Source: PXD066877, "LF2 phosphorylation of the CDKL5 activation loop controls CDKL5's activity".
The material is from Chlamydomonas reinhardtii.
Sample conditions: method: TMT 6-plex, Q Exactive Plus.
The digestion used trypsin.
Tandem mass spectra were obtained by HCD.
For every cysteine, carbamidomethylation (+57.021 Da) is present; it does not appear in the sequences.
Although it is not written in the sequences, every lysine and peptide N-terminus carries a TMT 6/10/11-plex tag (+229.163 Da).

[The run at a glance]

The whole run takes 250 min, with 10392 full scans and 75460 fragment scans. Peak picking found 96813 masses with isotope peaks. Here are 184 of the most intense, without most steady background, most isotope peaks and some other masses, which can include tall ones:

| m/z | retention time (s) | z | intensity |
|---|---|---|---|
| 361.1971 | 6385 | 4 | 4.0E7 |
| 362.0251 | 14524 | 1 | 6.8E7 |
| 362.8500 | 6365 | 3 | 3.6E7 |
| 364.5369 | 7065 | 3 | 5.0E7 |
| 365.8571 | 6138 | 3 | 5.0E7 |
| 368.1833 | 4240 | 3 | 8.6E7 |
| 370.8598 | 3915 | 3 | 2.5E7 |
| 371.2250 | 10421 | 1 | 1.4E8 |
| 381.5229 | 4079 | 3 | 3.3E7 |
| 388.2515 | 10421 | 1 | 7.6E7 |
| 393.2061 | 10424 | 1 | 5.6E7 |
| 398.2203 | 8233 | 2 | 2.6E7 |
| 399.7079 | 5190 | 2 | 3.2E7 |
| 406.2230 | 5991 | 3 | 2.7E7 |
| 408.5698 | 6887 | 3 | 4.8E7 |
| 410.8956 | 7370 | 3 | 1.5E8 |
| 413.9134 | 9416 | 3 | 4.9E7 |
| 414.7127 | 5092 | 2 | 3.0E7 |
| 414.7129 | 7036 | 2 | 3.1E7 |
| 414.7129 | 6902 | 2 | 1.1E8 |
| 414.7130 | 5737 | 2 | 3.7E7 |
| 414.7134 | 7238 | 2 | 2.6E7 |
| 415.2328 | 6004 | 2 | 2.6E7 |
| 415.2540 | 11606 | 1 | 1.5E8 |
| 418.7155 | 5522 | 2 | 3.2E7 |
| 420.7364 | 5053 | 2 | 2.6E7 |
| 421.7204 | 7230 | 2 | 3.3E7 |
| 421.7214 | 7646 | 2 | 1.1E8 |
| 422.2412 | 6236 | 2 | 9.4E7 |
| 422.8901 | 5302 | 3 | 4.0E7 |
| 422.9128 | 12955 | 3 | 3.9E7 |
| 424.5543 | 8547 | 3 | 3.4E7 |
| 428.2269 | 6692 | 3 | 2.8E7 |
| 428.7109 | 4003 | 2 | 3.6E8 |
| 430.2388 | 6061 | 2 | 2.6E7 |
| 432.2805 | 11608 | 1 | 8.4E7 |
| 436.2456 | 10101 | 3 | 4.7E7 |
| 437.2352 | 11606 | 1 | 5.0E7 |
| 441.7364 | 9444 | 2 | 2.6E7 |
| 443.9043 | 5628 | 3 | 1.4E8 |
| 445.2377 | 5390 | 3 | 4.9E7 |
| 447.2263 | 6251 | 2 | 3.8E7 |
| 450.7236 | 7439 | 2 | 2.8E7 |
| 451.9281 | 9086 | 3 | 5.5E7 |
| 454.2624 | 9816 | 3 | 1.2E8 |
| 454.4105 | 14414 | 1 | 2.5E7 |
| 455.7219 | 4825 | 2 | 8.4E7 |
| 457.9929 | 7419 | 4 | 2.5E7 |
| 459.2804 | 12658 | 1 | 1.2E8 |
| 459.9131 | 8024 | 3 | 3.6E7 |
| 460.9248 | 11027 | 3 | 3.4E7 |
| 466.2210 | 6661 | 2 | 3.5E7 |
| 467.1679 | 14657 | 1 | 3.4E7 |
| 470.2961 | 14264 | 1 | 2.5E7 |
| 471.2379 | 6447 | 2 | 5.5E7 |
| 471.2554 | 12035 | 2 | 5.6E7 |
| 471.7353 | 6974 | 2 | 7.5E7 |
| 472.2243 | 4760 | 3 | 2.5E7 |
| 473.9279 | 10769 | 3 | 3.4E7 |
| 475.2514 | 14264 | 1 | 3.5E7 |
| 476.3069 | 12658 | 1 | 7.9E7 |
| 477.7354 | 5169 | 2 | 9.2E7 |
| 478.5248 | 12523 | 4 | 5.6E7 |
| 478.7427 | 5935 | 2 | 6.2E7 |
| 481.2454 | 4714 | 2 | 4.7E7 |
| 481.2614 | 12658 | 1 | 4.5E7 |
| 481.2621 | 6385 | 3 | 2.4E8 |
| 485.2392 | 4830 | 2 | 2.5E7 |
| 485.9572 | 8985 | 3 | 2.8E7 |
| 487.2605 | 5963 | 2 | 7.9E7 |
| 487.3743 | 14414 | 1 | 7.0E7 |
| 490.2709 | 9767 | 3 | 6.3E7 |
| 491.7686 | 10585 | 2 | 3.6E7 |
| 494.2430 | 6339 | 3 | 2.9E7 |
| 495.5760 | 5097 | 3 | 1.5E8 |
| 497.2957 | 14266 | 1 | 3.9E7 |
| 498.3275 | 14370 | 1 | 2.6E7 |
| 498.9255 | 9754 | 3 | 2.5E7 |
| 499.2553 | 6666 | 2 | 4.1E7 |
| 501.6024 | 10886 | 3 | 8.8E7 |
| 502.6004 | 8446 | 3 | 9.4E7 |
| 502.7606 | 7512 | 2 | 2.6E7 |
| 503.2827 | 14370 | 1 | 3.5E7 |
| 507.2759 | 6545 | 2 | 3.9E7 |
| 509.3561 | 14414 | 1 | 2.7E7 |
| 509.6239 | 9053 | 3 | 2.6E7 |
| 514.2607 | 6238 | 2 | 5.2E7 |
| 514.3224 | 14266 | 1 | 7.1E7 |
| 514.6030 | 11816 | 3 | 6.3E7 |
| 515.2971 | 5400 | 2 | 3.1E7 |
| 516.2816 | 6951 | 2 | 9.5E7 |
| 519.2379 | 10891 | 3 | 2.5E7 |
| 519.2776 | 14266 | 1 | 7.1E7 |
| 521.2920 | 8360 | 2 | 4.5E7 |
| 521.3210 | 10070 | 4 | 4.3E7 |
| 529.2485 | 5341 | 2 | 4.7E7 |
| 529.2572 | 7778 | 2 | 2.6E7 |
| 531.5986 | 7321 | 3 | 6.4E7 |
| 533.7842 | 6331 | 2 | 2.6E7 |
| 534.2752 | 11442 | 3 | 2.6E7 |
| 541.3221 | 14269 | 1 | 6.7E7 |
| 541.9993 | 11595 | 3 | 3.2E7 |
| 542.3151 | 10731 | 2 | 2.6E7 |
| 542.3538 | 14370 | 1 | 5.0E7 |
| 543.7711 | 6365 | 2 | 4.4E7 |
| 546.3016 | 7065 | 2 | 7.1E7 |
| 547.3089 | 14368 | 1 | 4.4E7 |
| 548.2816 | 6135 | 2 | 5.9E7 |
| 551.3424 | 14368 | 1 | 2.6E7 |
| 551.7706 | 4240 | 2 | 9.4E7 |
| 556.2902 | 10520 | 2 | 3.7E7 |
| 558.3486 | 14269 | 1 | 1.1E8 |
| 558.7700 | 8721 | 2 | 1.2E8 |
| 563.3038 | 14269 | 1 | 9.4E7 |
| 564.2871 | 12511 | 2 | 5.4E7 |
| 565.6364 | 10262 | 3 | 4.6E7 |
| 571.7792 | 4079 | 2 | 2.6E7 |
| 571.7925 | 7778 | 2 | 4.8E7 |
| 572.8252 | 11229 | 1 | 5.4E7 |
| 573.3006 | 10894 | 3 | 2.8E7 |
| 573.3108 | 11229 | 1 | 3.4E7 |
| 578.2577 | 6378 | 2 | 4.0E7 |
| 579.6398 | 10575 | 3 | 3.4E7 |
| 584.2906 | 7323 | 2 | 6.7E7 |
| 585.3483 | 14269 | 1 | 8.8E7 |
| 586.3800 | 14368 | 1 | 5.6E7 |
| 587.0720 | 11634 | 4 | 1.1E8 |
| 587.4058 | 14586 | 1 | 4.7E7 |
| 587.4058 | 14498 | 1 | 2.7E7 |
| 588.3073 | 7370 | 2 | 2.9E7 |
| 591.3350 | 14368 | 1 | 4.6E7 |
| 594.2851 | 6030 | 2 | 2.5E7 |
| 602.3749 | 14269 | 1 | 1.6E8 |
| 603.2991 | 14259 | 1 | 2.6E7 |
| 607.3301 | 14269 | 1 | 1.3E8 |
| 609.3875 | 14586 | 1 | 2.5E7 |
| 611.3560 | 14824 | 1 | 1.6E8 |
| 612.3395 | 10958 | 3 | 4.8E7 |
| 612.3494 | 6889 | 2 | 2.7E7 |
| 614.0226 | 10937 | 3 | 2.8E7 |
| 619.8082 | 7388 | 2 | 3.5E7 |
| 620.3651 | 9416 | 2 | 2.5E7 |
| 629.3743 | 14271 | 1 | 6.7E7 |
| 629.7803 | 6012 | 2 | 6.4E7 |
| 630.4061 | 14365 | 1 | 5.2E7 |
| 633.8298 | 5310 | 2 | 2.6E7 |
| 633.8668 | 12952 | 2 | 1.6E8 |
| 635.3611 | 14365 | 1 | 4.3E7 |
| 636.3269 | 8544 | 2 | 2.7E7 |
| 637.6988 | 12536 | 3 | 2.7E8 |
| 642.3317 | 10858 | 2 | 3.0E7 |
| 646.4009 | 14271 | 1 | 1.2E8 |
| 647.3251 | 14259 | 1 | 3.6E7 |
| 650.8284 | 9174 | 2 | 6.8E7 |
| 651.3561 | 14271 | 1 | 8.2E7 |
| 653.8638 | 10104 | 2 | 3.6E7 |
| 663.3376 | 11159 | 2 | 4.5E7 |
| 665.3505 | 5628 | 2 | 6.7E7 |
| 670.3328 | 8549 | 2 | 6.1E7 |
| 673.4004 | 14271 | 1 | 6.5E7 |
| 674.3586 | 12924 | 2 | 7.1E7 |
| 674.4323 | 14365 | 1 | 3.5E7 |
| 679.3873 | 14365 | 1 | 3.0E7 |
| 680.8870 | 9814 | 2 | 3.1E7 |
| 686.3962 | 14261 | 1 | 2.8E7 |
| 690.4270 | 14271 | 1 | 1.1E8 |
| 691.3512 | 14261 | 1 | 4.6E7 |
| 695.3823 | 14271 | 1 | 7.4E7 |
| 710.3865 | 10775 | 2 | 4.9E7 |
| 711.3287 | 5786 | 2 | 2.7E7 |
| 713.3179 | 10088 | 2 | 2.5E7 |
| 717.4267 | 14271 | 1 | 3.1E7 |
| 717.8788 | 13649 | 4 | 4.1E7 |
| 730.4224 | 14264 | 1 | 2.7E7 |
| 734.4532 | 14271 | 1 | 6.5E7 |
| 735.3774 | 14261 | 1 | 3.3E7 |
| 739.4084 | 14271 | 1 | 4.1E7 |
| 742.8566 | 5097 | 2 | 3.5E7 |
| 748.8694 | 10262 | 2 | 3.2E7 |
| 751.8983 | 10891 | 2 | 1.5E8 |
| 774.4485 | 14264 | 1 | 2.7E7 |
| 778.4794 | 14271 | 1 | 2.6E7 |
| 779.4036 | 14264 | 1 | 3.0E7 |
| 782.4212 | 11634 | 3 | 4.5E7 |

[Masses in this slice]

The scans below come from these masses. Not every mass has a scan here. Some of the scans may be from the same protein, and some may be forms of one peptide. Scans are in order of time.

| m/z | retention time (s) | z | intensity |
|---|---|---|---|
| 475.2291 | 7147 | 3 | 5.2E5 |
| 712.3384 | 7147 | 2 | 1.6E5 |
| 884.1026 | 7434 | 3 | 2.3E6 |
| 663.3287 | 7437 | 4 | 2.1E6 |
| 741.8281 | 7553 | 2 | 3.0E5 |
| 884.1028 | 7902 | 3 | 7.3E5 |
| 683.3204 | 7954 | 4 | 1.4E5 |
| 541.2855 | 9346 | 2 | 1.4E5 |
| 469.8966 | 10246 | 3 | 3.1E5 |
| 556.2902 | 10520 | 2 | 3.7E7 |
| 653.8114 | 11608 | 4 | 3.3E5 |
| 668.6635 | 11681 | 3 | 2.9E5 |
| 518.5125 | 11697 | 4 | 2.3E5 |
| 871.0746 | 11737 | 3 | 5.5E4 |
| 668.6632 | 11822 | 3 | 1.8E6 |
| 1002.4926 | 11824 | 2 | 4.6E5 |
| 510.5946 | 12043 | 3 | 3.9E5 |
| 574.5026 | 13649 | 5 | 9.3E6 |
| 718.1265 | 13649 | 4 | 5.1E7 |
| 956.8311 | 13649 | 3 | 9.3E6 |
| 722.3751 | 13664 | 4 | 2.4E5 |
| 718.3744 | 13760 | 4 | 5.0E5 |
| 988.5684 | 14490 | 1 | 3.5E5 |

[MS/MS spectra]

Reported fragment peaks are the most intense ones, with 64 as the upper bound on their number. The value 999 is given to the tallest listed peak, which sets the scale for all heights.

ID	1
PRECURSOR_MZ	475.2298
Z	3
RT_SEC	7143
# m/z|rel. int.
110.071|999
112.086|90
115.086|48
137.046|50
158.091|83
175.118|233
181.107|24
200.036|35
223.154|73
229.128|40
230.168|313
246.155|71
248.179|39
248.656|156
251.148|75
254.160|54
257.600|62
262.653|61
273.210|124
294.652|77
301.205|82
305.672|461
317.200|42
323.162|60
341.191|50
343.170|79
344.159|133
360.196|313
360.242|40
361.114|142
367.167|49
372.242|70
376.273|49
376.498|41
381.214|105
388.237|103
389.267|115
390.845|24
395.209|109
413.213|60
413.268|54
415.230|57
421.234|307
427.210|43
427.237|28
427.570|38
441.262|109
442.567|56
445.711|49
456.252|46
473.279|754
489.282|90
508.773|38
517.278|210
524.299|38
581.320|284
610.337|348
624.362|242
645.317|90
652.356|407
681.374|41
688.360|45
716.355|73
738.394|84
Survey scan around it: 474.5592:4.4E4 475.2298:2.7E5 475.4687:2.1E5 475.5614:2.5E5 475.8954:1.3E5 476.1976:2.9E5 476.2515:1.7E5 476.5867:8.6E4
Candidate: AAS[+79.9663]M[+15.9949]GAHLNAR
Probability correct: 99%
Explained peaks: 110.07 = imm(H), 112.09 = imm(R-NH3), 158.09 = y1-NH3, 175.12 = y1, 223.15 = int(HL-CO), 229.13 = y2-NH3, 230.17 = whole tag, 246.16 = y2, 251.15 = int(HL), 273.21 = a1, 301.21 = b1, 305.67 = y5(2+), 341.19 = y6(2+), 343.17 = y3-NH3, 360.20 = y3, 372.24 = b2, 427.21 = b7-H3PO4(2+), 441.26 = b3-H3PO4, 442.57 = precursor-H3PO4(3+), 456.25 = y4-NH3, 473.28 = y4, 610.34 = y5, 645.32 = b5-H3PO4, 681.37 = y6, 716.36 = b6-H3PO4, 738.39 = y7

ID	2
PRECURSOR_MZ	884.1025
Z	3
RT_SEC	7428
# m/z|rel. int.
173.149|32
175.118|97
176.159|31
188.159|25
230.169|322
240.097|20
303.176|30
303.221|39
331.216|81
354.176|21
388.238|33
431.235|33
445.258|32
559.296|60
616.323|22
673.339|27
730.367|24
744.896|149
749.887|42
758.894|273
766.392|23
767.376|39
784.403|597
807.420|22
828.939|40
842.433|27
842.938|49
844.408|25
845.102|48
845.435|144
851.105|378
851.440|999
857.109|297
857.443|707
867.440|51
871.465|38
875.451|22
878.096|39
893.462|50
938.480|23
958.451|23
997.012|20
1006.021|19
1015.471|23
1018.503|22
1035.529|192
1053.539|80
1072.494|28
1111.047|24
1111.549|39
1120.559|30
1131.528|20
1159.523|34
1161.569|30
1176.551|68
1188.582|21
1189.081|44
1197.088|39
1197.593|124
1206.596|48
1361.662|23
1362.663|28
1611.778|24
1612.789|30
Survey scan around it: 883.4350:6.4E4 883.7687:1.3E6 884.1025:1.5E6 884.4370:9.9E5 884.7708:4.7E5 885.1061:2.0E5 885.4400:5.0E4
Candidate: TGGGGGGGGGGGGGSKPAT[+79.9663]PQQQQR isolated at M+1
Probability correct: 90%
Explained peaks: 175.12 = y1, 230.17 = whole tag, 303.18 = y2, 303.22 = a1, 331.22 = b1, 354.18 = int(PQQ), 388.24 = b2, 431.24 = y3, 445.26 = b3, 559.30 = b5, 616.32 = b6, 673.34 = b7, 730.37 = b8, 749.89 = b16-H2O(2+), 758.89 = b16(2+), 767.38 = y6-NH3, 784.40 = y6, 807.42 = b17(2+), 842.94 = b18(2+), 844.41 = b10, 851.11 = precursor-H3PO4(3+), 851.44 = precursor-H3PO4(3+) M+1, 867.44 = y7-H3PO4, 878.10 = precursor-NH3(3+), 938.48 = y8-H3PO4, 958.45 = b12, 997.01 = b21-H3PO4(2+), 1015.47 = b13, 1035.53 = y9-H3PO4, 1072.49 = b14, 1111.05 = y24-H3PO4(2+), 1111.55 = y24-H3PO4(2+) M+1, 1131.53 = y23(2+), 1159.52 = b15

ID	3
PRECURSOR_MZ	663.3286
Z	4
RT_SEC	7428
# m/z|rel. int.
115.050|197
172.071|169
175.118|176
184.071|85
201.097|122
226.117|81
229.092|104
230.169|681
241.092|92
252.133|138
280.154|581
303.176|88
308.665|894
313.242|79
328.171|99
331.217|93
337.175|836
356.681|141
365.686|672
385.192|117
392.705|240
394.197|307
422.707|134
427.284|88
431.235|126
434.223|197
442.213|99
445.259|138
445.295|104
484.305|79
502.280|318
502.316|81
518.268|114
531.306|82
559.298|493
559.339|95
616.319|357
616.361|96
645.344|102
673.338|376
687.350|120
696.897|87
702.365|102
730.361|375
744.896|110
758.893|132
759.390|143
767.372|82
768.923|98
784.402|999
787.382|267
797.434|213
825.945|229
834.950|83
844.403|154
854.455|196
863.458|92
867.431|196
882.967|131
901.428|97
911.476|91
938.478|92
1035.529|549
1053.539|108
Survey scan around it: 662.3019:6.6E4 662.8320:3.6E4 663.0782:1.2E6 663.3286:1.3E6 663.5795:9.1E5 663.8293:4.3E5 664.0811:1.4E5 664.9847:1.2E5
Candidate: TGGGGGGGGGGGGGS[+79.9663]KPATPQQQQR isolated at M+1
Probability correct: 90%
Explained peaks: 115.05 = int(GG), 172.07 = int(GGG), 175.12 = y1, 226.12 = int(PQ), 229.09 = int(GGGG), 230.17 = whole tag, 303.18 = y2, 331.22 = b1, 392.71 = y6(2+), 431.24 = y3, 434.22 = y7-H2O(2+), 445.26 = b3, 502.28 = b4, 518.27 = y9-H2O(2+), 531.31 = a5, 559.30 = b5, 616.32 = b6, 645.34 = a7, 673.34 = b7, 687.35 = y5, 696.90 = y10-H2O(2+), 702.37 = a8, 730.36 = b8, 759.39 = a9, 767.37 = y6-NH3, 768.92 = y12-H3PO4(2+), 784.40 = y6, 787.38 = b9, 797.43 = y13-H3PO4(2+), 825.95 = y14-H3PO4(2+), 844.40 = b10, 854.46 = y15-H3PO4(2+), 882.97 = y16-H3PO4(2+), 901.43 = b11, 911.48 = y17-H3PO4(2+), 938.48 = y8-H2O, 1035.53 = y9-H2O, 1053.54 = y9

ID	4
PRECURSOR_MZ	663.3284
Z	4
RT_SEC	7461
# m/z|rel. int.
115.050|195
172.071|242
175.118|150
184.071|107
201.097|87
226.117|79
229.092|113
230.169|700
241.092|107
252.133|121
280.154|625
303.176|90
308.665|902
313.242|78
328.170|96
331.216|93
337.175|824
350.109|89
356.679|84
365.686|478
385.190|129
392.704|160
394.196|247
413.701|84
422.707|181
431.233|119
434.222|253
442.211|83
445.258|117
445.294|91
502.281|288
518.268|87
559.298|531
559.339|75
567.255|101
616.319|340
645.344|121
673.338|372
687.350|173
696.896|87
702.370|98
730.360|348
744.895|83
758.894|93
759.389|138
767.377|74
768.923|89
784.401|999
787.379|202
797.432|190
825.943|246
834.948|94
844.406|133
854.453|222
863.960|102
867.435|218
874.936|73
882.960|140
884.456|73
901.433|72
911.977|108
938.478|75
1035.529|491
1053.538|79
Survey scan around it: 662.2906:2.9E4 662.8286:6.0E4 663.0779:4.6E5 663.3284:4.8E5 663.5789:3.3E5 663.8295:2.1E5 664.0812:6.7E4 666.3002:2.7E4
Candidate: TGGGGGGGGGGGGGSKPAT[+79.9663]PQQQQR isolated at M+1
Probability correct: 90%
Explained peaks: 115.05 = int(GG), 172.07 = int(GGG), 175.12 = y1, 226.12 = int(PQ), 229.09 = int(GGGG), 230.17 = whole tag, 303.18 = y2, 331.22 = b1, 350.11 = int(PAT[+79.9663]), 392.70 = y6(2+), 431.23 = y3, 434.22 = y7-H3PO4(2+), 445.26 = b3, 445.29 = int(SK), 502.28 = b4, 518.27 = y9-H3PO4(2+), 559.30 = b5, 559.34 = int(GGSK), 567.26 = y9(2+), 616.32 = b6, 645.34 = a7, 673.34 = b7, 687.35 = y5, 696.90 = y10-H3PO4(2+), 702.37 = a8, 730.36 = b8, 758.89 = b16(2+), 759.39 = a9, 767.38 = y6-NH3, 768.92 = y12-H3PO4(2+), 784.40 = y6, 787.38 = b9, 797.43 = y13-H3PO4(2+), 825.94 = y14-H3PO4(2+), 844.41 = b10, 854.45 = y15-H3PO4(2+), 867.44 = y7-H3PO4, 874.94 = y14(2+), 882.96 = y16-H3PO4(2+), 884.46 = b19-H3PO4(2+), 901.43 = b11, 938.48 = y8-H3PO4, 1035.53 = y9-H3PO4

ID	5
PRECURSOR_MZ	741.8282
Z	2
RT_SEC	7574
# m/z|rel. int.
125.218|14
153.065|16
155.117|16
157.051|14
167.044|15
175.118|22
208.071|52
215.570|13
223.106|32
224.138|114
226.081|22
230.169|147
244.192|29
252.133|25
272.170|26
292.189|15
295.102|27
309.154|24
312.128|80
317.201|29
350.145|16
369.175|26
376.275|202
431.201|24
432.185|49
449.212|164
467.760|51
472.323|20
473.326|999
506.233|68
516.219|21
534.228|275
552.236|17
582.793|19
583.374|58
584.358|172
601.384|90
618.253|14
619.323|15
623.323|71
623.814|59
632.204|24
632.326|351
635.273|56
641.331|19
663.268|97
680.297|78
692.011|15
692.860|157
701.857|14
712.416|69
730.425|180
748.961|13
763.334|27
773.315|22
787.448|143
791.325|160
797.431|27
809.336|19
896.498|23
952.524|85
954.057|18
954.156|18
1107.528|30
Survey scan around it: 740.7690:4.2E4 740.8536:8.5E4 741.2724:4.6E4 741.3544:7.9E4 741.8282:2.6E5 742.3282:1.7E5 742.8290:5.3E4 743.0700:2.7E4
Candidate: no reliable match

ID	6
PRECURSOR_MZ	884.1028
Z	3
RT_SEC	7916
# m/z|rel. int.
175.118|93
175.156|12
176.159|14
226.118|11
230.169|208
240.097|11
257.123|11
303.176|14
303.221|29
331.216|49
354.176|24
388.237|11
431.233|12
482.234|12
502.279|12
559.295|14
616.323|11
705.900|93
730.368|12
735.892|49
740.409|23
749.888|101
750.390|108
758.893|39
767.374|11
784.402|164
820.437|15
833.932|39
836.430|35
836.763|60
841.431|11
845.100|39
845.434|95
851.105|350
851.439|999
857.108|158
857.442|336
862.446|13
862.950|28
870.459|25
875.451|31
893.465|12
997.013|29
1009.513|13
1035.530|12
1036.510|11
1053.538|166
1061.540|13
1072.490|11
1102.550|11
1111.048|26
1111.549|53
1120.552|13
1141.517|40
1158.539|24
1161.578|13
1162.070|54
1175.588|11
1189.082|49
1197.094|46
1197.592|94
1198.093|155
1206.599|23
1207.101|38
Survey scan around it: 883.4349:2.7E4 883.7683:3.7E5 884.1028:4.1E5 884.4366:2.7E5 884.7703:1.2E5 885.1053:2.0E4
Candidate: TGGGGGGGGGGGGGS[+79.9663]KPATPQQQQR isolated at M+1
Probability correct: 90%
Explained peaks: 175.12 = y1, 230.17 = whole tag, 303.18 = y2, 303.22 = a1, 331.22 = b1, 354.18 = int(PQQ), 388.24 = b2, 431.23 = y3, 482.23 = int(PQQQ), 502.28 = b4, 559.30 = b5, 616.32 = b6, 705.90 = y10(2+), 730.37 = b8, 740.41 = y11-H3PO4(2+), 749.89 = b16-H3PO4(2+), 750.39 = b16-H3PO4(2+) M+1, 767.37 = y6-NH3, 784.40 = y6, 833.93 = b18-H3PO4(2+), 851.11 = precursor-H3PO4(3+), 851.44 = precursor-H3PO4(3+) M+1, 997.01 = b21-H3PO4(2+), 1035.53 = y9-H2O, 1036.51 = y9-NH3, 1053.54 = y9, 1072.49 = b14, 1111.05 = y24-H3PO4(2+), 1111.55 = y24-H3PO4(2+) M+1, 1141.52 = b15-H3PO4

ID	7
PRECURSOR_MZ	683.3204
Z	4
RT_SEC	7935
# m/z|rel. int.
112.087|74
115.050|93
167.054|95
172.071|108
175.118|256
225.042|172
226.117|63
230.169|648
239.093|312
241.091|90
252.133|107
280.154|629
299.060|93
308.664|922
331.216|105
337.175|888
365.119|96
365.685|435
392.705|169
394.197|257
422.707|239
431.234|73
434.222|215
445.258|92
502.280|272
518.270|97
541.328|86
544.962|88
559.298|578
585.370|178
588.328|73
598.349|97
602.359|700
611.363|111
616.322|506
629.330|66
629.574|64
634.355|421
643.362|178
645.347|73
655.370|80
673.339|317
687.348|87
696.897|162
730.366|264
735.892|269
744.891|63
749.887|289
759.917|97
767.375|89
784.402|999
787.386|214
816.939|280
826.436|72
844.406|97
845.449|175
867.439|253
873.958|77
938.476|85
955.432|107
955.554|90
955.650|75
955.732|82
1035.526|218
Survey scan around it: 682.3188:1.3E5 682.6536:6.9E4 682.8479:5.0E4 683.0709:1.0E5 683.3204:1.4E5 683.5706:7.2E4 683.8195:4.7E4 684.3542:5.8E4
Candidate: GAGGT[+79.9663]PT[+79.9663]AAKGGGGGGGGGGGGGGRGGGR
Probability correct: 90%
Explained peaks: 112.09 = imm(R-NH3), 115.05 = int(GG), 172.07 = int(GGG), 175.12 = y1, 230.17 = whole tag, 280.15 = y6(2+), 308.66 = y7(2+), 337.18 = y8(2+), 365.69 = y9(2+), 394.20 = y10(2+), 422.71 = y11(2+), 502.28 = y5, 559.30 = y6, 616.32 = y7, 673.34 = y8, 730.37 = y9, 787.39 = y10, 844.41 = y11

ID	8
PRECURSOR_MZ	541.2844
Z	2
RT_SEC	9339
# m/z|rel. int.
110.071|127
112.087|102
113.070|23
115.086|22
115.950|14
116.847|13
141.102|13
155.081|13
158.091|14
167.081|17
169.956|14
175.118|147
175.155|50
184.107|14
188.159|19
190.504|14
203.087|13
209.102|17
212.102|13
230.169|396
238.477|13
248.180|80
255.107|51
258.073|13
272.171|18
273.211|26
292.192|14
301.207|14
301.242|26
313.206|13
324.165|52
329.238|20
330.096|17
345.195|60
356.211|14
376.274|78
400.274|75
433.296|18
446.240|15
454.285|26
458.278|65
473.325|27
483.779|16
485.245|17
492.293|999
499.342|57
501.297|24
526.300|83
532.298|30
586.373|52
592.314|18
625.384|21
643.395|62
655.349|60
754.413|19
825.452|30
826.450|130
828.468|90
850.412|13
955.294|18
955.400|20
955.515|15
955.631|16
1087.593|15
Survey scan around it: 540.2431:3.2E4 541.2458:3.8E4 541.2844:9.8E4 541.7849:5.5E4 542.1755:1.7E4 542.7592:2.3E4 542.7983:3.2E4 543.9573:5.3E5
Candidate: VAVSGPS[+79.9663]R
Probability correct: 99%
Explained peaks: 112.09 = imm(R-NH3), 155.08 = int(GP), 158.09 = y1-NH3, 175.12 = y1, 230.17 = whole tag, 301.24 = a1, 329.24 = b1, 400.27 = b2, 485.25 = y5-H3PO4, 492.29 = precursor-H3PO4(2+), 499.34 = b3, 586.37 = b4, 625.38 = b5-H2O, 643.40 = b5, 655.35 = y7-H3PO4

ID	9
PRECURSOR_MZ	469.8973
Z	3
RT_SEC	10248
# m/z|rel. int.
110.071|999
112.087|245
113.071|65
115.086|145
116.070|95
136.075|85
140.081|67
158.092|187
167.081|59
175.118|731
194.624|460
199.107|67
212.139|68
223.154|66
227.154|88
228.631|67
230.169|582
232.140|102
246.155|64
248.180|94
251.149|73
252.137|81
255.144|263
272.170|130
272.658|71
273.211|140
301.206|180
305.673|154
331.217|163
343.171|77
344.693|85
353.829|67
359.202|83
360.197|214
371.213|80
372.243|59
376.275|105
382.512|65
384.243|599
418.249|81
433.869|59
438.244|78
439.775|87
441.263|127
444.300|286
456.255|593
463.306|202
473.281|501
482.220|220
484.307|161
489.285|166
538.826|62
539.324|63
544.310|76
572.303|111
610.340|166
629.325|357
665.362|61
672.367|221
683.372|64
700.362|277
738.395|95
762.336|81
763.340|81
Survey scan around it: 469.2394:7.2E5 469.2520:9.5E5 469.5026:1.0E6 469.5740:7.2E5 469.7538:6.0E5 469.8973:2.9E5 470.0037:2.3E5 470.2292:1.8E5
Compared with scan 1, the neutral mass is about 16.00 Da lighter. Shared peaks include that scan's b2, y1, y2, y3, y4, y5, y5(2+) and y7.
Candidate: AAS[+79.9663]MGAHLNAR
Probability correct: 99%
Explained peaks: 110.07 = imm(H), 112.09 = imm(R-NH3), 158.09 = y1-NH3, 175.12 = y1, 223.15 = int(HL-CO), 228.63 = y4-NH3(2+), 230.17 = whole tag, 246.16 = y2, 251.15 = int(HL), 273.21 = a1, 301.21 = b1, 305.67 = y5(2+), 343.17 = y3-NH3, 360.20 = y3, 372.24 = b2, 441.26 = b3-H3PO4, 456.26 = y4-NH3, 473.28 = y4, 572.30 = b4-H3PO4, 610.34 = y5, 629.33 = b5-H3PO4, 700.36 = b6-H3PO4, 738.40 = y7

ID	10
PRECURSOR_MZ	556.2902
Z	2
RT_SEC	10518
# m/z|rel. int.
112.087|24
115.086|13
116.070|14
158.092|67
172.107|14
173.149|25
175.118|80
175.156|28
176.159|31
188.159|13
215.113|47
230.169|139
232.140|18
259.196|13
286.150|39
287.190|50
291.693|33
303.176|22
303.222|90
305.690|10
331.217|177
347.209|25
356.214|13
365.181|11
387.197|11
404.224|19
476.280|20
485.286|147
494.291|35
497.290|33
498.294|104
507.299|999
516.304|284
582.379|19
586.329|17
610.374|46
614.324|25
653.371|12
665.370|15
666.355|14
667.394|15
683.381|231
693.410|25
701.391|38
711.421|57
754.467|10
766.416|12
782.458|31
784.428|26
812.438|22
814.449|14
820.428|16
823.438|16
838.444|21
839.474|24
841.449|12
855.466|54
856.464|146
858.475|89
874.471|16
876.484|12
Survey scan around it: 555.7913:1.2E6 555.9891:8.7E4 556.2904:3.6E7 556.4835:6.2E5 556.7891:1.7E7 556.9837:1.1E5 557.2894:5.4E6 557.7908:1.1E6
Candidate: TPS[+79.9663]LTAGR
Probability correct: 75%
Explained peaks: 112.09 = imm(R-NH3), 158.09 = y1-NH3, 175.12 = y1, 215.11 = y2-NH3, 230.17 = whole tag, 232.14 = y2, 286.15 = y3-NH3, 303.18 = y3, 303.22 = a1, 331.22 = b1, 387.20 = y4-NH3, 404.22 = y4, 497.29 = b3-H3PO4, 507.30 = precursor-H3PO4(2+), 586.33 = y6-H3PO4, 610.37 = b4-H3PO4, 683.38 = y7-H3PO4, 711.42 = b5-H3PO4, 782.46 = b6-H3PO4, 839.47 = b7-H3PO4

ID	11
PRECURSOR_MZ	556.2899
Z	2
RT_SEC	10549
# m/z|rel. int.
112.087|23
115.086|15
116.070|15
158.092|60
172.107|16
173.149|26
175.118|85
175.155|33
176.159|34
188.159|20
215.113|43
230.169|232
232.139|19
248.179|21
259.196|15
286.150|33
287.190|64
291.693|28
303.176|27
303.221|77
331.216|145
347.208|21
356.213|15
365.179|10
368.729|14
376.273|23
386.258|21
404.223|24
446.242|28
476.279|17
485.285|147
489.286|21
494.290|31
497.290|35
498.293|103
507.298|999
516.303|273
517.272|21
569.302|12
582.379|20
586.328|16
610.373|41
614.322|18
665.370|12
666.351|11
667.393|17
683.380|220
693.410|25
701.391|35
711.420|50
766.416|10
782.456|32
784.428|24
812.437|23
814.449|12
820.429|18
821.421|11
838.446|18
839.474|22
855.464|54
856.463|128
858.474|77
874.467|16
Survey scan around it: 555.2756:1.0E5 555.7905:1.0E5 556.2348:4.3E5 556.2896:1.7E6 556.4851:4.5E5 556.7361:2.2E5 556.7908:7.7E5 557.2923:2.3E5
Candidate: TPS[+79.9663]LTAGR
Probability correct: 75%
Explained peaks: 112.09 = imm(R-NH3), 158.09 = y1-NH3, 175.12 = y1, 215.11 = y2-NH3, 230.17 = whole tag, 232.14 = y2, 286.15 = y3-NH3, 303.18 = y3, 303.22 = a1, 331.22 = b1, 404.22 = y4, 497.29 = b3-H3PO4, 507.30 = precursor-H3PO4(2+), 586.33 = y6-H3PO4, 610.37 = b4-H3PO4, 683.38 = y7-H3PO4, 711.42 = b5-H3PO4, 782.46 = b6-H3PO4, 839.47 = b7-H3PO4

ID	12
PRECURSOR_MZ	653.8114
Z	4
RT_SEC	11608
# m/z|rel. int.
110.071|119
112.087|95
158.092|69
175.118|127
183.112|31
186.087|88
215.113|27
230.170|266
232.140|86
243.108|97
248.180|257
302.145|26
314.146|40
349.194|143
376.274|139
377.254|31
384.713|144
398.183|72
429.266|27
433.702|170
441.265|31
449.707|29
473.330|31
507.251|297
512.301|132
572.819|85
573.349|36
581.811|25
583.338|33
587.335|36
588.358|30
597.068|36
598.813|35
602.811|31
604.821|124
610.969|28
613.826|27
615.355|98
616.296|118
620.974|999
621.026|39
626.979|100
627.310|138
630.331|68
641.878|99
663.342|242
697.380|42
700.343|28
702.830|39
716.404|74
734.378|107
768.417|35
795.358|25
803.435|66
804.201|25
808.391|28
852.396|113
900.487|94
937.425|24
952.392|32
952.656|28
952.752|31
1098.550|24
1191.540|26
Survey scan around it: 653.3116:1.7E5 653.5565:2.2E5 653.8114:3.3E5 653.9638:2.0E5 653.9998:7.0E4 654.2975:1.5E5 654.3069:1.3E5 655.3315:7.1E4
Candidate: AAS[+79.9663]AANAAGGQVAAGGGGGGDAGVSTSGR isolated at M+1
Probability correct: 90%
Explained peaks: 112.09 = imm(R-NH3), 158.09 = y1-NH3, 175.12 = y1, 186.09 = int(AGG), 215.11 = y2-NH3, 230.17 = whole tag, 232.14 = y2, 243.11 = int(GGQ), 302.15 = y3-NH3, 314.15 = int(NAAG), 441.27 = b3-H3PO4, 507.25 = y5, 512.30 = b4-H3PO4, 583.34 = b5-H3PO4, 663.34 = y7, 697.38 = b6-H3PO4, 734.38 = y8, 768.42 = b7-H3PO4, 795.36 = b6, 937.43 = b8, 1191.54 = y15

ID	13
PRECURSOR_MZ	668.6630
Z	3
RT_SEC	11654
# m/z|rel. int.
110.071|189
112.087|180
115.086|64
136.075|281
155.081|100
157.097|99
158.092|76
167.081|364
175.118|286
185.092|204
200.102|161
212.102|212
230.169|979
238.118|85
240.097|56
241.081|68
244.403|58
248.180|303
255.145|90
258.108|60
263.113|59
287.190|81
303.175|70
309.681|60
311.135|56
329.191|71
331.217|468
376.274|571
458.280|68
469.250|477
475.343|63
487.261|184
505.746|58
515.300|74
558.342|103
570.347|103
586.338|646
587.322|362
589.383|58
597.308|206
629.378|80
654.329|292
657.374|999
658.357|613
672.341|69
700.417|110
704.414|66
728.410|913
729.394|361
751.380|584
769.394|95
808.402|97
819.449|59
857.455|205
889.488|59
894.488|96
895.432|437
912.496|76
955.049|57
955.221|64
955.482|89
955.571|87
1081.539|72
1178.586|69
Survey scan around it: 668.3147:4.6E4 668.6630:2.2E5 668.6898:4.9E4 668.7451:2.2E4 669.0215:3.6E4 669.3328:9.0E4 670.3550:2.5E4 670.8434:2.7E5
Candidate: TPSAAAPSVSGPGGAPS[+79.9663]AGR
Probability correct: 95%
Explained peaks: 112.09 = imm(R-NH3), 155.08 = int(GP), 157.10 = int(PS-CO), 158.09 = y1-NH3, 167.08 = int(PS-H2O), 175.12 = y1, 185.09 = int(PS), 212.10 = int(GPG), 230.17 = whole tag, 303.18 = y3, 331.22 = b1, 469.25 = y5-H3PO4, 515.30 = b3, 558.34 = a4, 586.34 = b4, 597.31 = y7-H3PO4, 629.38 = a5, 654.33 = y8-H3PO4, 657.37 = b5, 700.42 = a6, 728.41 = b6, 751.38 = y9-H3PO4, 808.40 = y10-H3PO4, 894.49 = b8-H2O, 895.43 = y11-H3PO4, 912.50 = b8, 1081.54 = y13-H3PO4, 1178.59 = y14-H3PO4

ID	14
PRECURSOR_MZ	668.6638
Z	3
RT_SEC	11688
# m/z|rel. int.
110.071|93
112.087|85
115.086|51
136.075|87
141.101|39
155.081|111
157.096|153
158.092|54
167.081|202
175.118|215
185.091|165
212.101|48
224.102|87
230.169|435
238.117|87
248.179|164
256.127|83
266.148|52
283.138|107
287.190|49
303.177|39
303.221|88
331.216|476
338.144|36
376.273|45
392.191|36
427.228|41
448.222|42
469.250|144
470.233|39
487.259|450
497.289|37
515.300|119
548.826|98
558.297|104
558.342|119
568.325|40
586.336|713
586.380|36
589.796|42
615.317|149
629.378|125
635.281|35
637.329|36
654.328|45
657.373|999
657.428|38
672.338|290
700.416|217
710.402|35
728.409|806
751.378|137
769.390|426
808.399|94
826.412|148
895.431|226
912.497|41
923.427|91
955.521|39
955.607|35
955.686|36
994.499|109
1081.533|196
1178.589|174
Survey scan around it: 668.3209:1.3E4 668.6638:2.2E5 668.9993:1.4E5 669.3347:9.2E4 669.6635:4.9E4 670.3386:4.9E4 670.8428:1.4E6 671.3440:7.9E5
The same precursor as scan 13. A modification may sit on another residue here, which would move the fragments between the two sites. Shared peaks include scan 13's b1, b3, b4, b5, b6, b8, y1 and y3.
Candidate: TPSAAAPSVS[+79.9663]GPGGAPSAGR
Probability correct: 99%
Explained peaks: 112.09 = imm(R-NH3), 155.08 = int(GP), 157.10 = int(PS-CO), 158.09 = y1-NH3, 167.08 = int(PS-H2O), 175.12 = y1, 185.09 = int(PS), 212.10 = int(GPG), 230.17 = whole tag, 238.12 = int(PSA-H2O), 256.13 = int(PSA), 283.14 = int(PGGA), 303.18 = y3, 303.22 = a1, 331.22 = b1, 448.22 = y11-H3PO4(2+), 469.25 = y5-H2O, 470.23 = y5-NH3, 487.26 = y5, 497.29 = b3-H2O, 515.30 = b3, 558.30 = y6, 558.34 = a4, 568.33 = b4-H2O, 586.34 = b4, 589.80 = y14-H3PO4(2+), 615.32 = y7, 629.38 = a5, 654.33 = y8-H2O, 657.37 = b5, 672.34 = y8, 700.42 = a6, 710.40 = b6-H2O, 728.41 = b6, 751.38 = y9-H2O, 769.39 = y9, 808.40 = y10-H2O, 826.41 = y10, 895.43 = y11-H3PO4, 912.50 = b8, 994.50 = y12-H3PO4, 1081.53 = y13-H3PO4, 1178.59 = y14-H3PO4

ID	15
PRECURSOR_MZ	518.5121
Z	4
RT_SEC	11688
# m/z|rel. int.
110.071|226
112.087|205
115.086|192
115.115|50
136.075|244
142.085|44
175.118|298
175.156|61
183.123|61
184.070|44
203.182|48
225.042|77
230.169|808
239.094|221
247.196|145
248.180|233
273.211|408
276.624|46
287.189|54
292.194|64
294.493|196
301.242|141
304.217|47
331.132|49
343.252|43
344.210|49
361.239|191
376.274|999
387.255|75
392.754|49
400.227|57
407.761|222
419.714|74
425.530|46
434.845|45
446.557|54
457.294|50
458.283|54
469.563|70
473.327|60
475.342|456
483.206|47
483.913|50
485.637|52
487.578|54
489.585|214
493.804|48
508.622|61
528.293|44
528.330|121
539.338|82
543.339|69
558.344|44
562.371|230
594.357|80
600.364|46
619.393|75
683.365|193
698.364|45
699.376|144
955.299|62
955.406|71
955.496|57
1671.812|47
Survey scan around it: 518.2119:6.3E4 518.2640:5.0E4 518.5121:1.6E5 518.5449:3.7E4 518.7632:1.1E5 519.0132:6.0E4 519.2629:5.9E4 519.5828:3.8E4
Candidate: no peptide assigned

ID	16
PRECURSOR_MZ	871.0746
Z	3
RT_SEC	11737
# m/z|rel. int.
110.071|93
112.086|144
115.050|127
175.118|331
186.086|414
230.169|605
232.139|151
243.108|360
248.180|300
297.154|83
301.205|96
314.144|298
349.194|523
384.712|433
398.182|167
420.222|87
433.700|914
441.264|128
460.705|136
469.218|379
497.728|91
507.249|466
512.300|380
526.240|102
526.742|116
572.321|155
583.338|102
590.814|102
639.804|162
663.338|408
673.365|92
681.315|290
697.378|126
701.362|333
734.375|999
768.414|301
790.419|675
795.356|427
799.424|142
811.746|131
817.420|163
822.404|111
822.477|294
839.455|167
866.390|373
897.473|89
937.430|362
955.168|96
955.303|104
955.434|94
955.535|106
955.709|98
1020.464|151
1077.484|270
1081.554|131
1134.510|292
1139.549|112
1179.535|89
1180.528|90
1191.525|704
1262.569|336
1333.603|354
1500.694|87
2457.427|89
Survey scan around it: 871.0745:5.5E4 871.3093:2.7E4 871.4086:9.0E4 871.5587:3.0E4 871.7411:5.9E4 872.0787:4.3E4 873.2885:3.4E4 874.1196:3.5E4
Candidate: AAS[+79.9663]AANAAGGQVAAGGGGGGDAGVSTSGR
Probability correct: 99%
Explained peaks: 112.09 = imm(R-NH3), 115.05 = int(GG), 175.12 = y1, 186.09 = int(AN), 230.17 = whole tag, 232.14 = y2, 243.11 = int(GGQ), 301.21 = b1, 314.14 = int(NAAG), 420.22 = y4, 441.26 = b3-H3PO4, 507.25 = y5, 512.30 = b4-H3PO4, 583.34 = b5-H3PO4, 663.34 = y7, 681.32 = b5, 697.38 = b6-H3PO4, 734.38 = y8, 768.41 = b7-H3PO4, 795.36 = b6, 839.46 = b8-H3PO4, 866.39 = b7, 937.43 = b8, 1020.46 = y12, 1077.48 = y13, 1081.55 = b11-H3PO4, 1134.51 = y14, 1179.54 = b11, 1180.53 = b11 M+1, 1191.53 = y15, 1262.57 = y16, 1333.60 = y17

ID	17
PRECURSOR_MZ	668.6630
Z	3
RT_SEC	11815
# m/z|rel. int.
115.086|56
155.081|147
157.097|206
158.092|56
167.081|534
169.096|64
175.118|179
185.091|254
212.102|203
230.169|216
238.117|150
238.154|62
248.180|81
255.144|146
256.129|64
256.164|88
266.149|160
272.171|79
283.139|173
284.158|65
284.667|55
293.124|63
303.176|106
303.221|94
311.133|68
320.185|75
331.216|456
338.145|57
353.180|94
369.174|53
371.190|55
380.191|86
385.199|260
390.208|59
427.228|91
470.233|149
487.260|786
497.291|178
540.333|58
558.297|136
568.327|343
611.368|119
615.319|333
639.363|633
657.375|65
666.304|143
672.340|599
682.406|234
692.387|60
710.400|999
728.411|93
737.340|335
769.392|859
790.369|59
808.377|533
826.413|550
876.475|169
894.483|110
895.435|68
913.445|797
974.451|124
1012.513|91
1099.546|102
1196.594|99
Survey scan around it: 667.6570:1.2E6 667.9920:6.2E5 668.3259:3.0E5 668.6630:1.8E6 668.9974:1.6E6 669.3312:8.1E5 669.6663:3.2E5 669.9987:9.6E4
Same precursor as scan 13, but 3 min later. A modification may sit on another residue here, which would move the fragments between the two sites. Recurring here: that scan's b1, y1 and y3.
Candidate: TPS[+79.9663]AAAPSVSGPGGAPSAGR
Probability correct: 98%
Explained peaks: 155.08 = int(GP), 157.10 = int(PS-CO), 158.09 = y1-NH3, 167.08 = int(PS-H2O), 169.10 = int(AP), 175.12 = y1, 185.09 = int(PS), 212.10 = int(GPG), 230.17 = whole tag, 238.12 = int(APS-H2O), 256.13 = int(APS), 266.15 = int(PSV-H2O), 283.14 = int(PGGA), 284.16 = int(PSV), 303.18 = y3, 303.22 = a1, 331.22 = b1, 371.19 = int(PSVS), 380.19 = int(PGGAP), 385.20 = y9(2+), 390.21 = y4, 470.23 = y5-NH3, 487.26 = y5, 497.29 = b3-H3PO4, 558.30 = y6, 568.33 = b4-H3PO4, 615.32 = y7, 639.36 = b5-H3PO4, 666.30 = b4, 672.34 = y8, 710.40 = b6-H3PO4, 737.34 = b5, 769.39 = y9, 790.37 = b6-H2O, 808.38 = b6, 826.41 = y10, 894.48 = b8-H3PO4, 895.44 = y11-H2O, 913.45 = y11, 974.45 = b8-H2O, 1012.51 = y12, 1099.55 = y13, 1196.59 = y14

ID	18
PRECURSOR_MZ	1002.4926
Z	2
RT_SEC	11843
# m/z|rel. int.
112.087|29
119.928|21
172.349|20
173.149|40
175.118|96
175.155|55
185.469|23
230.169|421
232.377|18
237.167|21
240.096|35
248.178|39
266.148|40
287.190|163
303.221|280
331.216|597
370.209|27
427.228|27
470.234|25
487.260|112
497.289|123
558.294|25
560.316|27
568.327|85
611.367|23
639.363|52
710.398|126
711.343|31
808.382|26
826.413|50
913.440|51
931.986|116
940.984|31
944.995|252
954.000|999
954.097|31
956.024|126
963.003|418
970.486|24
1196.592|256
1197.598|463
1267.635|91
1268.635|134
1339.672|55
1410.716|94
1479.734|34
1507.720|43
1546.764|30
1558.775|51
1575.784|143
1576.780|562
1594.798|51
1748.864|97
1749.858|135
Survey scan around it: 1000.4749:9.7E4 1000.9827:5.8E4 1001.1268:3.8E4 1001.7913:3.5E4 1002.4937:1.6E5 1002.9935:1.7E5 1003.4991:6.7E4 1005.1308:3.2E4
Same neutral mass as scan 14, at another charge, but 3 min later. A modification may sit on another residue here, which would move the fragments between the two sites. The peaks in common include that scan's b1, y1, y5, y6 and y10.
Candidate: TPS[+79.9663]AAAPSVSGPGGAPSAGR
Probability correct: 99%
Explained peaks: 112.09 = imm(R-NH3), 175.12 = y1, 230.17 = whole tag, 303.22 = a1, 331.22 = b1, 470.23 = y5-NH3, 487.26 = y5, 497.29 = b3-H3PO4, 558.29 = y6, 568.33 = b4-H3PO4, 639.36 = b5-H3PO4, 710.40 = b6-H3PO4, 808.38 = b6, 826.41 = y10, 913.44 = y11, 1196.59 = y14, 1267.64 = y15, 1268.64 = y15 M+1, 1575.78 = y19-H3PO4

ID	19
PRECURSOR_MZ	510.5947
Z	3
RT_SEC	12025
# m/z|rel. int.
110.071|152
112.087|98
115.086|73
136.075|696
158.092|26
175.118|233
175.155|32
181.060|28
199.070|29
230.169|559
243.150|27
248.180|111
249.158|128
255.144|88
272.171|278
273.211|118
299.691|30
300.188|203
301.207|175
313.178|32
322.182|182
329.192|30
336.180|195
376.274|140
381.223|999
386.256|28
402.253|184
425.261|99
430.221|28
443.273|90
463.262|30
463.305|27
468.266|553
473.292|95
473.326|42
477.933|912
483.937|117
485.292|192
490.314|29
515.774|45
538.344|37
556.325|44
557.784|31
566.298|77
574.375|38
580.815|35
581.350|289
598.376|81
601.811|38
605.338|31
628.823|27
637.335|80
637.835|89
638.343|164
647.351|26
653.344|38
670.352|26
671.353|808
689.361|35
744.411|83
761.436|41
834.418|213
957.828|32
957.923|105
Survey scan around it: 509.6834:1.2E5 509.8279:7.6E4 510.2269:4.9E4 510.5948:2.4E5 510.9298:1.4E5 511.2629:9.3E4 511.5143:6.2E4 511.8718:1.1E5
Candidate: ATAT[+79.9663]DYLGRPR
Probability correct: 99%
Explained peaks: 112.09 = imm(R-NH3), 136.08 = imm(Y), 158.09 = y1-NH3, 175.12 = y1, 230.17 = whole tag, 243.15 = y4(2+), 255.14 = y2-NH3, 272.17 = y2, 273.21 = a1, 299.69 = y5(2+), 301.21 = b1, 381.22 = y6(2+), 402.25 = b2, 430.22 = y7-NH3(2+), 468.27 = y4-NH3, 473.29 = b3, 477.93 = precursor-H3PO4(3+), 485.29 = y4, 515.77 = y9-H3PO4(2+), 556.33 = b4-H3PO4, 566.30 = y10-H3PO4(2+), 580.82 = b9-H3PO4(2+), 581.35 = y5-NH3, 598.38 = y5, 671.35 = b5-H3PO4, 744.41 = y6-NH3, 761.44 = y6, 834.42 = b6-H3PO4

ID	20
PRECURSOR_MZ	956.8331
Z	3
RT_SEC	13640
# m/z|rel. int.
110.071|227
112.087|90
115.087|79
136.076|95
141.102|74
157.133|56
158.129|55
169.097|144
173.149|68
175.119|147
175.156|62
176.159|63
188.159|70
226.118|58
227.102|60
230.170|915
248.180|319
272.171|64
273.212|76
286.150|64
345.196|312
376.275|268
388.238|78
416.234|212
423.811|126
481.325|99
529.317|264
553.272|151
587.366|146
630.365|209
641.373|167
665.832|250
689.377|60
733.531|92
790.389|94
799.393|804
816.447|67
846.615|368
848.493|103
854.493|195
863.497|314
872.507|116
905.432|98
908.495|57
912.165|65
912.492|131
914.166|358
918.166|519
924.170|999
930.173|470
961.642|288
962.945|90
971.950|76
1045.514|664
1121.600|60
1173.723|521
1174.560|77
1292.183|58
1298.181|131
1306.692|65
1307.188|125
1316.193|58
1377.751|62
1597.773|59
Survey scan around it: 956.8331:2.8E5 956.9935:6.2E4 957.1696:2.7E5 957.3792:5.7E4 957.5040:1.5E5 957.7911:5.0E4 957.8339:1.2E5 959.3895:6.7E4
Candidate: DALTWNDERPST[+79.9663]PDDIKK
Probability correct: 98%
Explained peaks: 112.09 = imm(R-NH3), 230.17 = whole tag, 286.15 = int(ER), 345.20 = b1, 376.28 = y1, 388.24 = a2, 416.23 = b2, 423.81 = y3(2+), 481.33 = y4(2+), 529.32 = b3, 587.37 = y6(2+), 630.37 = b4, 665.83 = b9(2+), 733.53 = y2, 799.39 = b12-H3PO4(2+), 816.45 = b5, 846.62 = y3, 863.50 = y11-H3PO4(2+), 905.43 = b14-H3PO4(2+), 912.49 = y11(2+), 924.17 = precursor-H3PO4(3+), 961.64 = y4, 962.95 = b15-H3PO4(2+), 1045.51 = b7, 1121.60 = y15-H3PO4(2+), 1173.72 = y6, 1174.56 = b8, 1597.77 = b12-H3PO4

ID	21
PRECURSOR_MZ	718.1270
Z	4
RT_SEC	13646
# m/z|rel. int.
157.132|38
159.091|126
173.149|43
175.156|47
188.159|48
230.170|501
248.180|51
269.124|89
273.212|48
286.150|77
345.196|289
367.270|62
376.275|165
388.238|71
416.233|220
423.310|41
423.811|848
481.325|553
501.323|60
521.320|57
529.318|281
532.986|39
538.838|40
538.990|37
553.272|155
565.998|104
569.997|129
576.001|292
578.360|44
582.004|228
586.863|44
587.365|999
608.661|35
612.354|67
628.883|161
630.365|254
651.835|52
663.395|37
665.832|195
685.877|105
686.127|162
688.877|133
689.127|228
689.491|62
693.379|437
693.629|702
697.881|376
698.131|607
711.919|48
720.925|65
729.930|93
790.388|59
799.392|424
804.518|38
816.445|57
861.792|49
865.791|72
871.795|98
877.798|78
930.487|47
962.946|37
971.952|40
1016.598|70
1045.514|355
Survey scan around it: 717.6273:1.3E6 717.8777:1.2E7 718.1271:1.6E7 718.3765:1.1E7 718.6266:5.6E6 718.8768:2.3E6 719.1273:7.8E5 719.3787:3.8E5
Candidate: DALTWNDERPST[+79.9663]PDDIKK isolated at M+1
Probability correct: 98%
Explained peaks: 159.09 = imm(W), 230.17 = whole tag, 286.15 = int(ER), 345.20 = b1, 367.27 = y2(2+), 376.28 = y1, 388.24 = a2, 416.23 = b2, 423.81 = y3(2+), 481.33 = y4(2+), 501.32 = a3, 529.32 = b3, 538.84 = y5(2+), 578.36 = y6-H2O(2+), 587.37 = y6(2+), 608.66 = y11(3+), 612.35 = b4-H2O, 628.88 = y7-H3PO4(2+), 630.37 = b4, 665.83 = b9(2+), 693.38 = precursor-H3PO4(4+), 693.63 = precursor-H3PO4(4+) M+1, 720.93 = y9-H3PO4(2+), 799.39 = b12-H3PO4(2+), 816.45 = b5, 930.49 = b6, 962.95 = b15-H3PO4(2+), 1045.51 = b7

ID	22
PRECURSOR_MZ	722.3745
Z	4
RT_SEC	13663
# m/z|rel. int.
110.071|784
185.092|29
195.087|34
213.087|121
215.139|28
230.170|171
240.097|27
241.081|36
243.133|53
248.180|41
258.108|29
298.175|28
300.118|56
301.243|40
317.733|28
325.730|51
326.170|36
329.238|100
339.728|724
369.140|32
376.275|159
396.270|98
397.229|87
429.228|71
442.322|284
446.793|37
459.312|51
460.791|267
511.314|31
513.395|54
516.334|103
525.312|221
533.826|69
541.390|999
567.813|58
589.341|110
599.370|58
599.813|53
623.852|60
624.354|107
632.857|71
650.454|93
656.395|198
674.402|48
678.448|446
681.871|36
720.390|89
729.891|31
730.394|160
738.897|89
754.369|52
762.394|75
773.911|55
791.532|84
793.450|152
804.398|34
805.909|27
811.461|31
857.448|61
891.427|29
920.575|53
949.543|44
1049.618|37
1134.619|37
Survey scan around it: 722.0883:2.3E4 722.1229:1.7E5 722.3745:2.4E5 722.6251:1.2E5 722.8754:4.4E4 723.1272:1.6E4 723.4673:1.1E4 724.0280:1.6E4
Candidate: VLVHIEEQSPDIGQGVHGM[+15.9949]GT[+79.9663]K isolated at M+1
Probability correct: 99%
Explained peaks: 110.07 = imm(H), 185.09 = int(SP), 195.09 = int(HG), 213.09 = int(PD), 215.14 = int(IE-CO), 230.17 = whole tag, 240.10 = int(EQ-H2O), 243.13 = int(IE), 258.11 = int(EQ), 300.12 = int(SPD), 301.24 = a1, 326.17 = int(PDI), 329.24 = b1, 339.73 = b4(2+), 376.28 = y1, 396.27 = b5(2+), 429.23 = y6-H3PO4(2+), 442.32 = b2, 459.31 = y2-H3PO4, 460.79 = b6(2+), 513.40 = a3, 516.33 = y3-H3PO4, 525.31 = b7(2+), 541.39 = b3, 589.34 = b8(2+), 599.81 = y10-H3PO4(2+), 623.85 = b9-H2O(2+), 624.35 = b9-H2O(2+) M+1, 632.86 = b9(2+), 650.45 = a4, 678.45 = b4, 720.39 = y5-H3PO4, 729.89 = b11-H2O(2+), 730.39 = b11-H2O(2+) M+1, 738.90 = b11(2+), 754.37 = y5-CH4SO, 762.39 = y13-H3PO4(2+), 791.53 = b5, 805.91 = y14-H3PO4(2+), 857.45 = y6-H3PO4, 891.43 = y6-CH4SO, 920.58 = b6, 1049.62 = b7

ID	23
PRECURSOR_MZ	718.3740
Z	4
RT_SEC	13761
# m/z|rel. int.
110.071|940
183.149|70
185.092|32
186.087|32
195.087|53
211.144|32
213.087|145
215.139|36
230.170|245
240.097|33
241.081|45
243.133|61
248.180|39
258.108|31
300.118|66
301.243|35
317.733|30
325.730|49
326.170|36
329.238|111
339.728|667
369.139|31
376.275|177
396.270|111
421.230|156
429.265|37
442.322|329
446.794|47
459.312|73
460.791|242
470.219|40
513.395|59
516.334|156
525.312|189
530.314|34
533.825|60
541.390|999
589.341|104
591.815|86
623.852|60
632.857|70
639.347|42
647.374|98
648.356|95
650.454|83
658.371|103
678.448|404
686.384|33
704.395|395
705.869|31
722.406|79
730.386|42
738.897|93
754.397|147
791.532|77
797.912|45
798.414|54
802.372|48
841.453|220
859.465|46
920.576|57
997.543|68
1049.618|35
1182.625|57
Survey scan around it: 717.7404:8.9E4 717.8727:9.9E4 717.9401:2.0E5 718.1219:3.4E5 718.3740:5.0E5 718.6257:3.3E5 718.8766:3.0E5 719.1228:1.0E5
Candidate: VLVHIEEQSPDIGQGVHGMGT[+79.9663]K isolated at M+1
Probability correct: 99%
Explained peaks: 110.07 = imm(H), 185.09 = int(SP), 186.09 = int(GQ), 195.09 = int(HG), 213.09 = int(PD), 215.14 = int(IE-CO), 230.17 = whole tag, 240.10 = int(EQ-H2O), 243.13 = int(IE), 258.11 = int(EQ), 300.12 = int(SPD), 301.24 = a1, 326.17 = int(PDI), 329.24 = b1, 339.73 = b4(2+), 376.28 = y1, 396.27 = b5(2+), 421.23 = y6-H3PO4(2+), 442.32 = b2, 459.31 = y2-H3PO4, 460.79 = b6(2+), 470.22 = y6(2+), 513.40 = a3, 516.33 = y3-H3PO4, 525.31 = b7(2+), 541.39 = b3, 589.34 = b8(2+), 591.82 = y10-H3PO4(2+), 623.85 = b9-H2O(2+), 632.86 = b9(2+), 647.37 = y4-H3PO4, 648.36 = y11-H3PO4(2+), 650.45 = a4, 678.45 = b4, 704.40 = y5-H3PO4, 705.87 = y12-H3PO4(2+), 730.39 = b11-NH3(2+), 738.90 = b11(2+), 754.40 = y13-H3PO4(2+), 791.53 = b5, 797.91 = y14-H3PO4(2+), 798.41 = y14-H3PO4(2+) M+1, 802.37 = y5, 841.45 = y6-H3PO4, 920.58 = b6, 997.54 = y8-H3PO4, 1049.62 = b7, 1182.63 = y10-H3PO4

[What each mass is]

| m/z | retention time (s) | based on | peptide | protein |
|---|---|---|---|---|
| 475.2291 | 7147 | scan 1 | AAS[+79.9663]M[+15.9949]GAHLNAR | Uncharacterized protein (A0A2K3D829) |
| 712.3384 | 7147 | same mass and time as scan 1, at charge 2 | AAS[+79.9663]M[+15.9949]GAHLNAR | Uncharacterized protein (A0A2K3D829) |
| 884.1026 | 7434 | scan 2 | TGGGGGGGGGGGGGSKPAT[+79.9663]PQQQQR isolated at M+1 | Uncharacterized protein (A0A2K3CWR1) |
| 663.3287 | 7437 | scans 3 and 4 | TGGGGGGGGGGGGGS[+79.9663]KPATPQQQQR isolated at M+1 | Uncharacterized protein (A0A2K3CWR1) |
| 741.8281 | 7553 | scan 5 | unknown | - |
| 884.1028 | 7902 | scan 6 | TGGGGGGGGGGGGGS[+79.9663]KPATPQQQQR isolated at M+1 | Uncharacterized protein (A0A2K3CWR1) |
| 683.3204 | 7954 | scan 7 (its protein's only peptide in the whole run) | GAGGT[+79.9663]PT[+79.9663]AAKGGGGGGGGGGGGGGRGGGR | Uncharacterized protein (A0A2K3DZT2) (rests on one peptide) |
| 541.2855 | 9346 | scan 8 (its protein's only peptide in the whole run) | VAVSGPS[+79.9663]R | Uncharacterized protein (A0A2K3DDQ0) (rests on one peptide) |
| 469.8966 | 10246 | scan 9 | AAS[+79.9663]MGAHLNAR | Uncharacterized protein (A0A2K3D829) |
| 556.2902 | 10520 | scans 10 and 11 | TPS[+79.9663]LTAGR (uncertain) | Uncharacterized protein (A0A2K3D829), if the peptide is right |
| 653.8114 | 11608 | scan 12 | AAS[+79.9663]AANAAGGQVAAGGGGGGDAGVSTSGR isolated at M+1 | Uncharacterized protein (A0A2K3D829) |
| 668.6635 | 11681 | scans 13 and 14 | TPSAAAPSVS[+79.9663]GPGGAPSAGR | Uncharacterized protein (A0A2K3D829) |
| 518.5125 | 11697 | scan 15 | unknown | - |
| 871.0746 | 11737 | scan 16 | AAS[+79.9663]AANAAGGQVAAGGGGGGDAGVSTSGR | Uncharacterized protein (A0A2K3D829) |
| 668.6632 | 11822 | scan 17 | TPS[+79.9663]AAAPSVSGPGGAPSAGR | Uncharacterized protein (A0A2K3D829) |
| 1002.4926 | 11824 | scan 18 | TPS[+79.9663]AAAPSVSGPGGAPSAGR | Uncharacterized protein (A0A2K3D829) |
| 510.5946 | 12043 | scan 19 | ATAT[+79.9663]DYLGRPR | EFHB C-terminal EF-hand domain-containing protein (A0A2K3CNK8) |
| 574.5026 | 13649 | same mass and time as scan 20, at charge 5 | DALTWNDERPST[+79.9663]PDDIKK | EFHB C-terminal EF-hand domain-containing protein (A0A2K3CNK8) |
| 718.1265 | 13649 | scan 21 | DALTWNDERPST[+79.9663]PDDIKK isolated at M+1 | EFHB C-terminal EF-hand domain-containing protein (A0A2K3CNK8) |
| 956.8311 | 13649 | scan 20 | DALTWNDERPST[+79.9663]PDDIKK | EFHB C-terminal EF-hand domain-containing protein (A0A2K3CNK8) |
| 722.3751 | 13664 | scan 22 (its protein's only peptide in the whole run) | VLVHIEEQSPDIGQGVHGM[+15.9949]GT[+79.9663]K isolated at M+1 | METM (rests on one peptide) |
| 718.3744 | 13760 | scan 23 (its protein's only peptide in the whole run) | VLVHIEEQSPDIGQGVHGMGT[+79.9663]K isolated at M+1 | METM (rests on one peptide) |
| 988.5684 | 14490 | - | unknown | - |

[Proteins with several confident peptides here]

- Scans 1, 9, 12, 13, 14, 16, 17 and 18: 3 peptides of Uncharacterized protein (CHLRE_11g467950v5, A0A2K3D829). These scans cover residues 116-144, 162-181 and 473-483 of its 737 residues. Scans 10 and 11 may belong here too.
- Scans 19, 20 and 21: 2 peptides of EFHB C-terminal EF-hand domain-containing protein (CHLRE_18g749947v5, A0A2K3CNK8). These scans cover residues 21-38 and 236-246 of its 442 residues.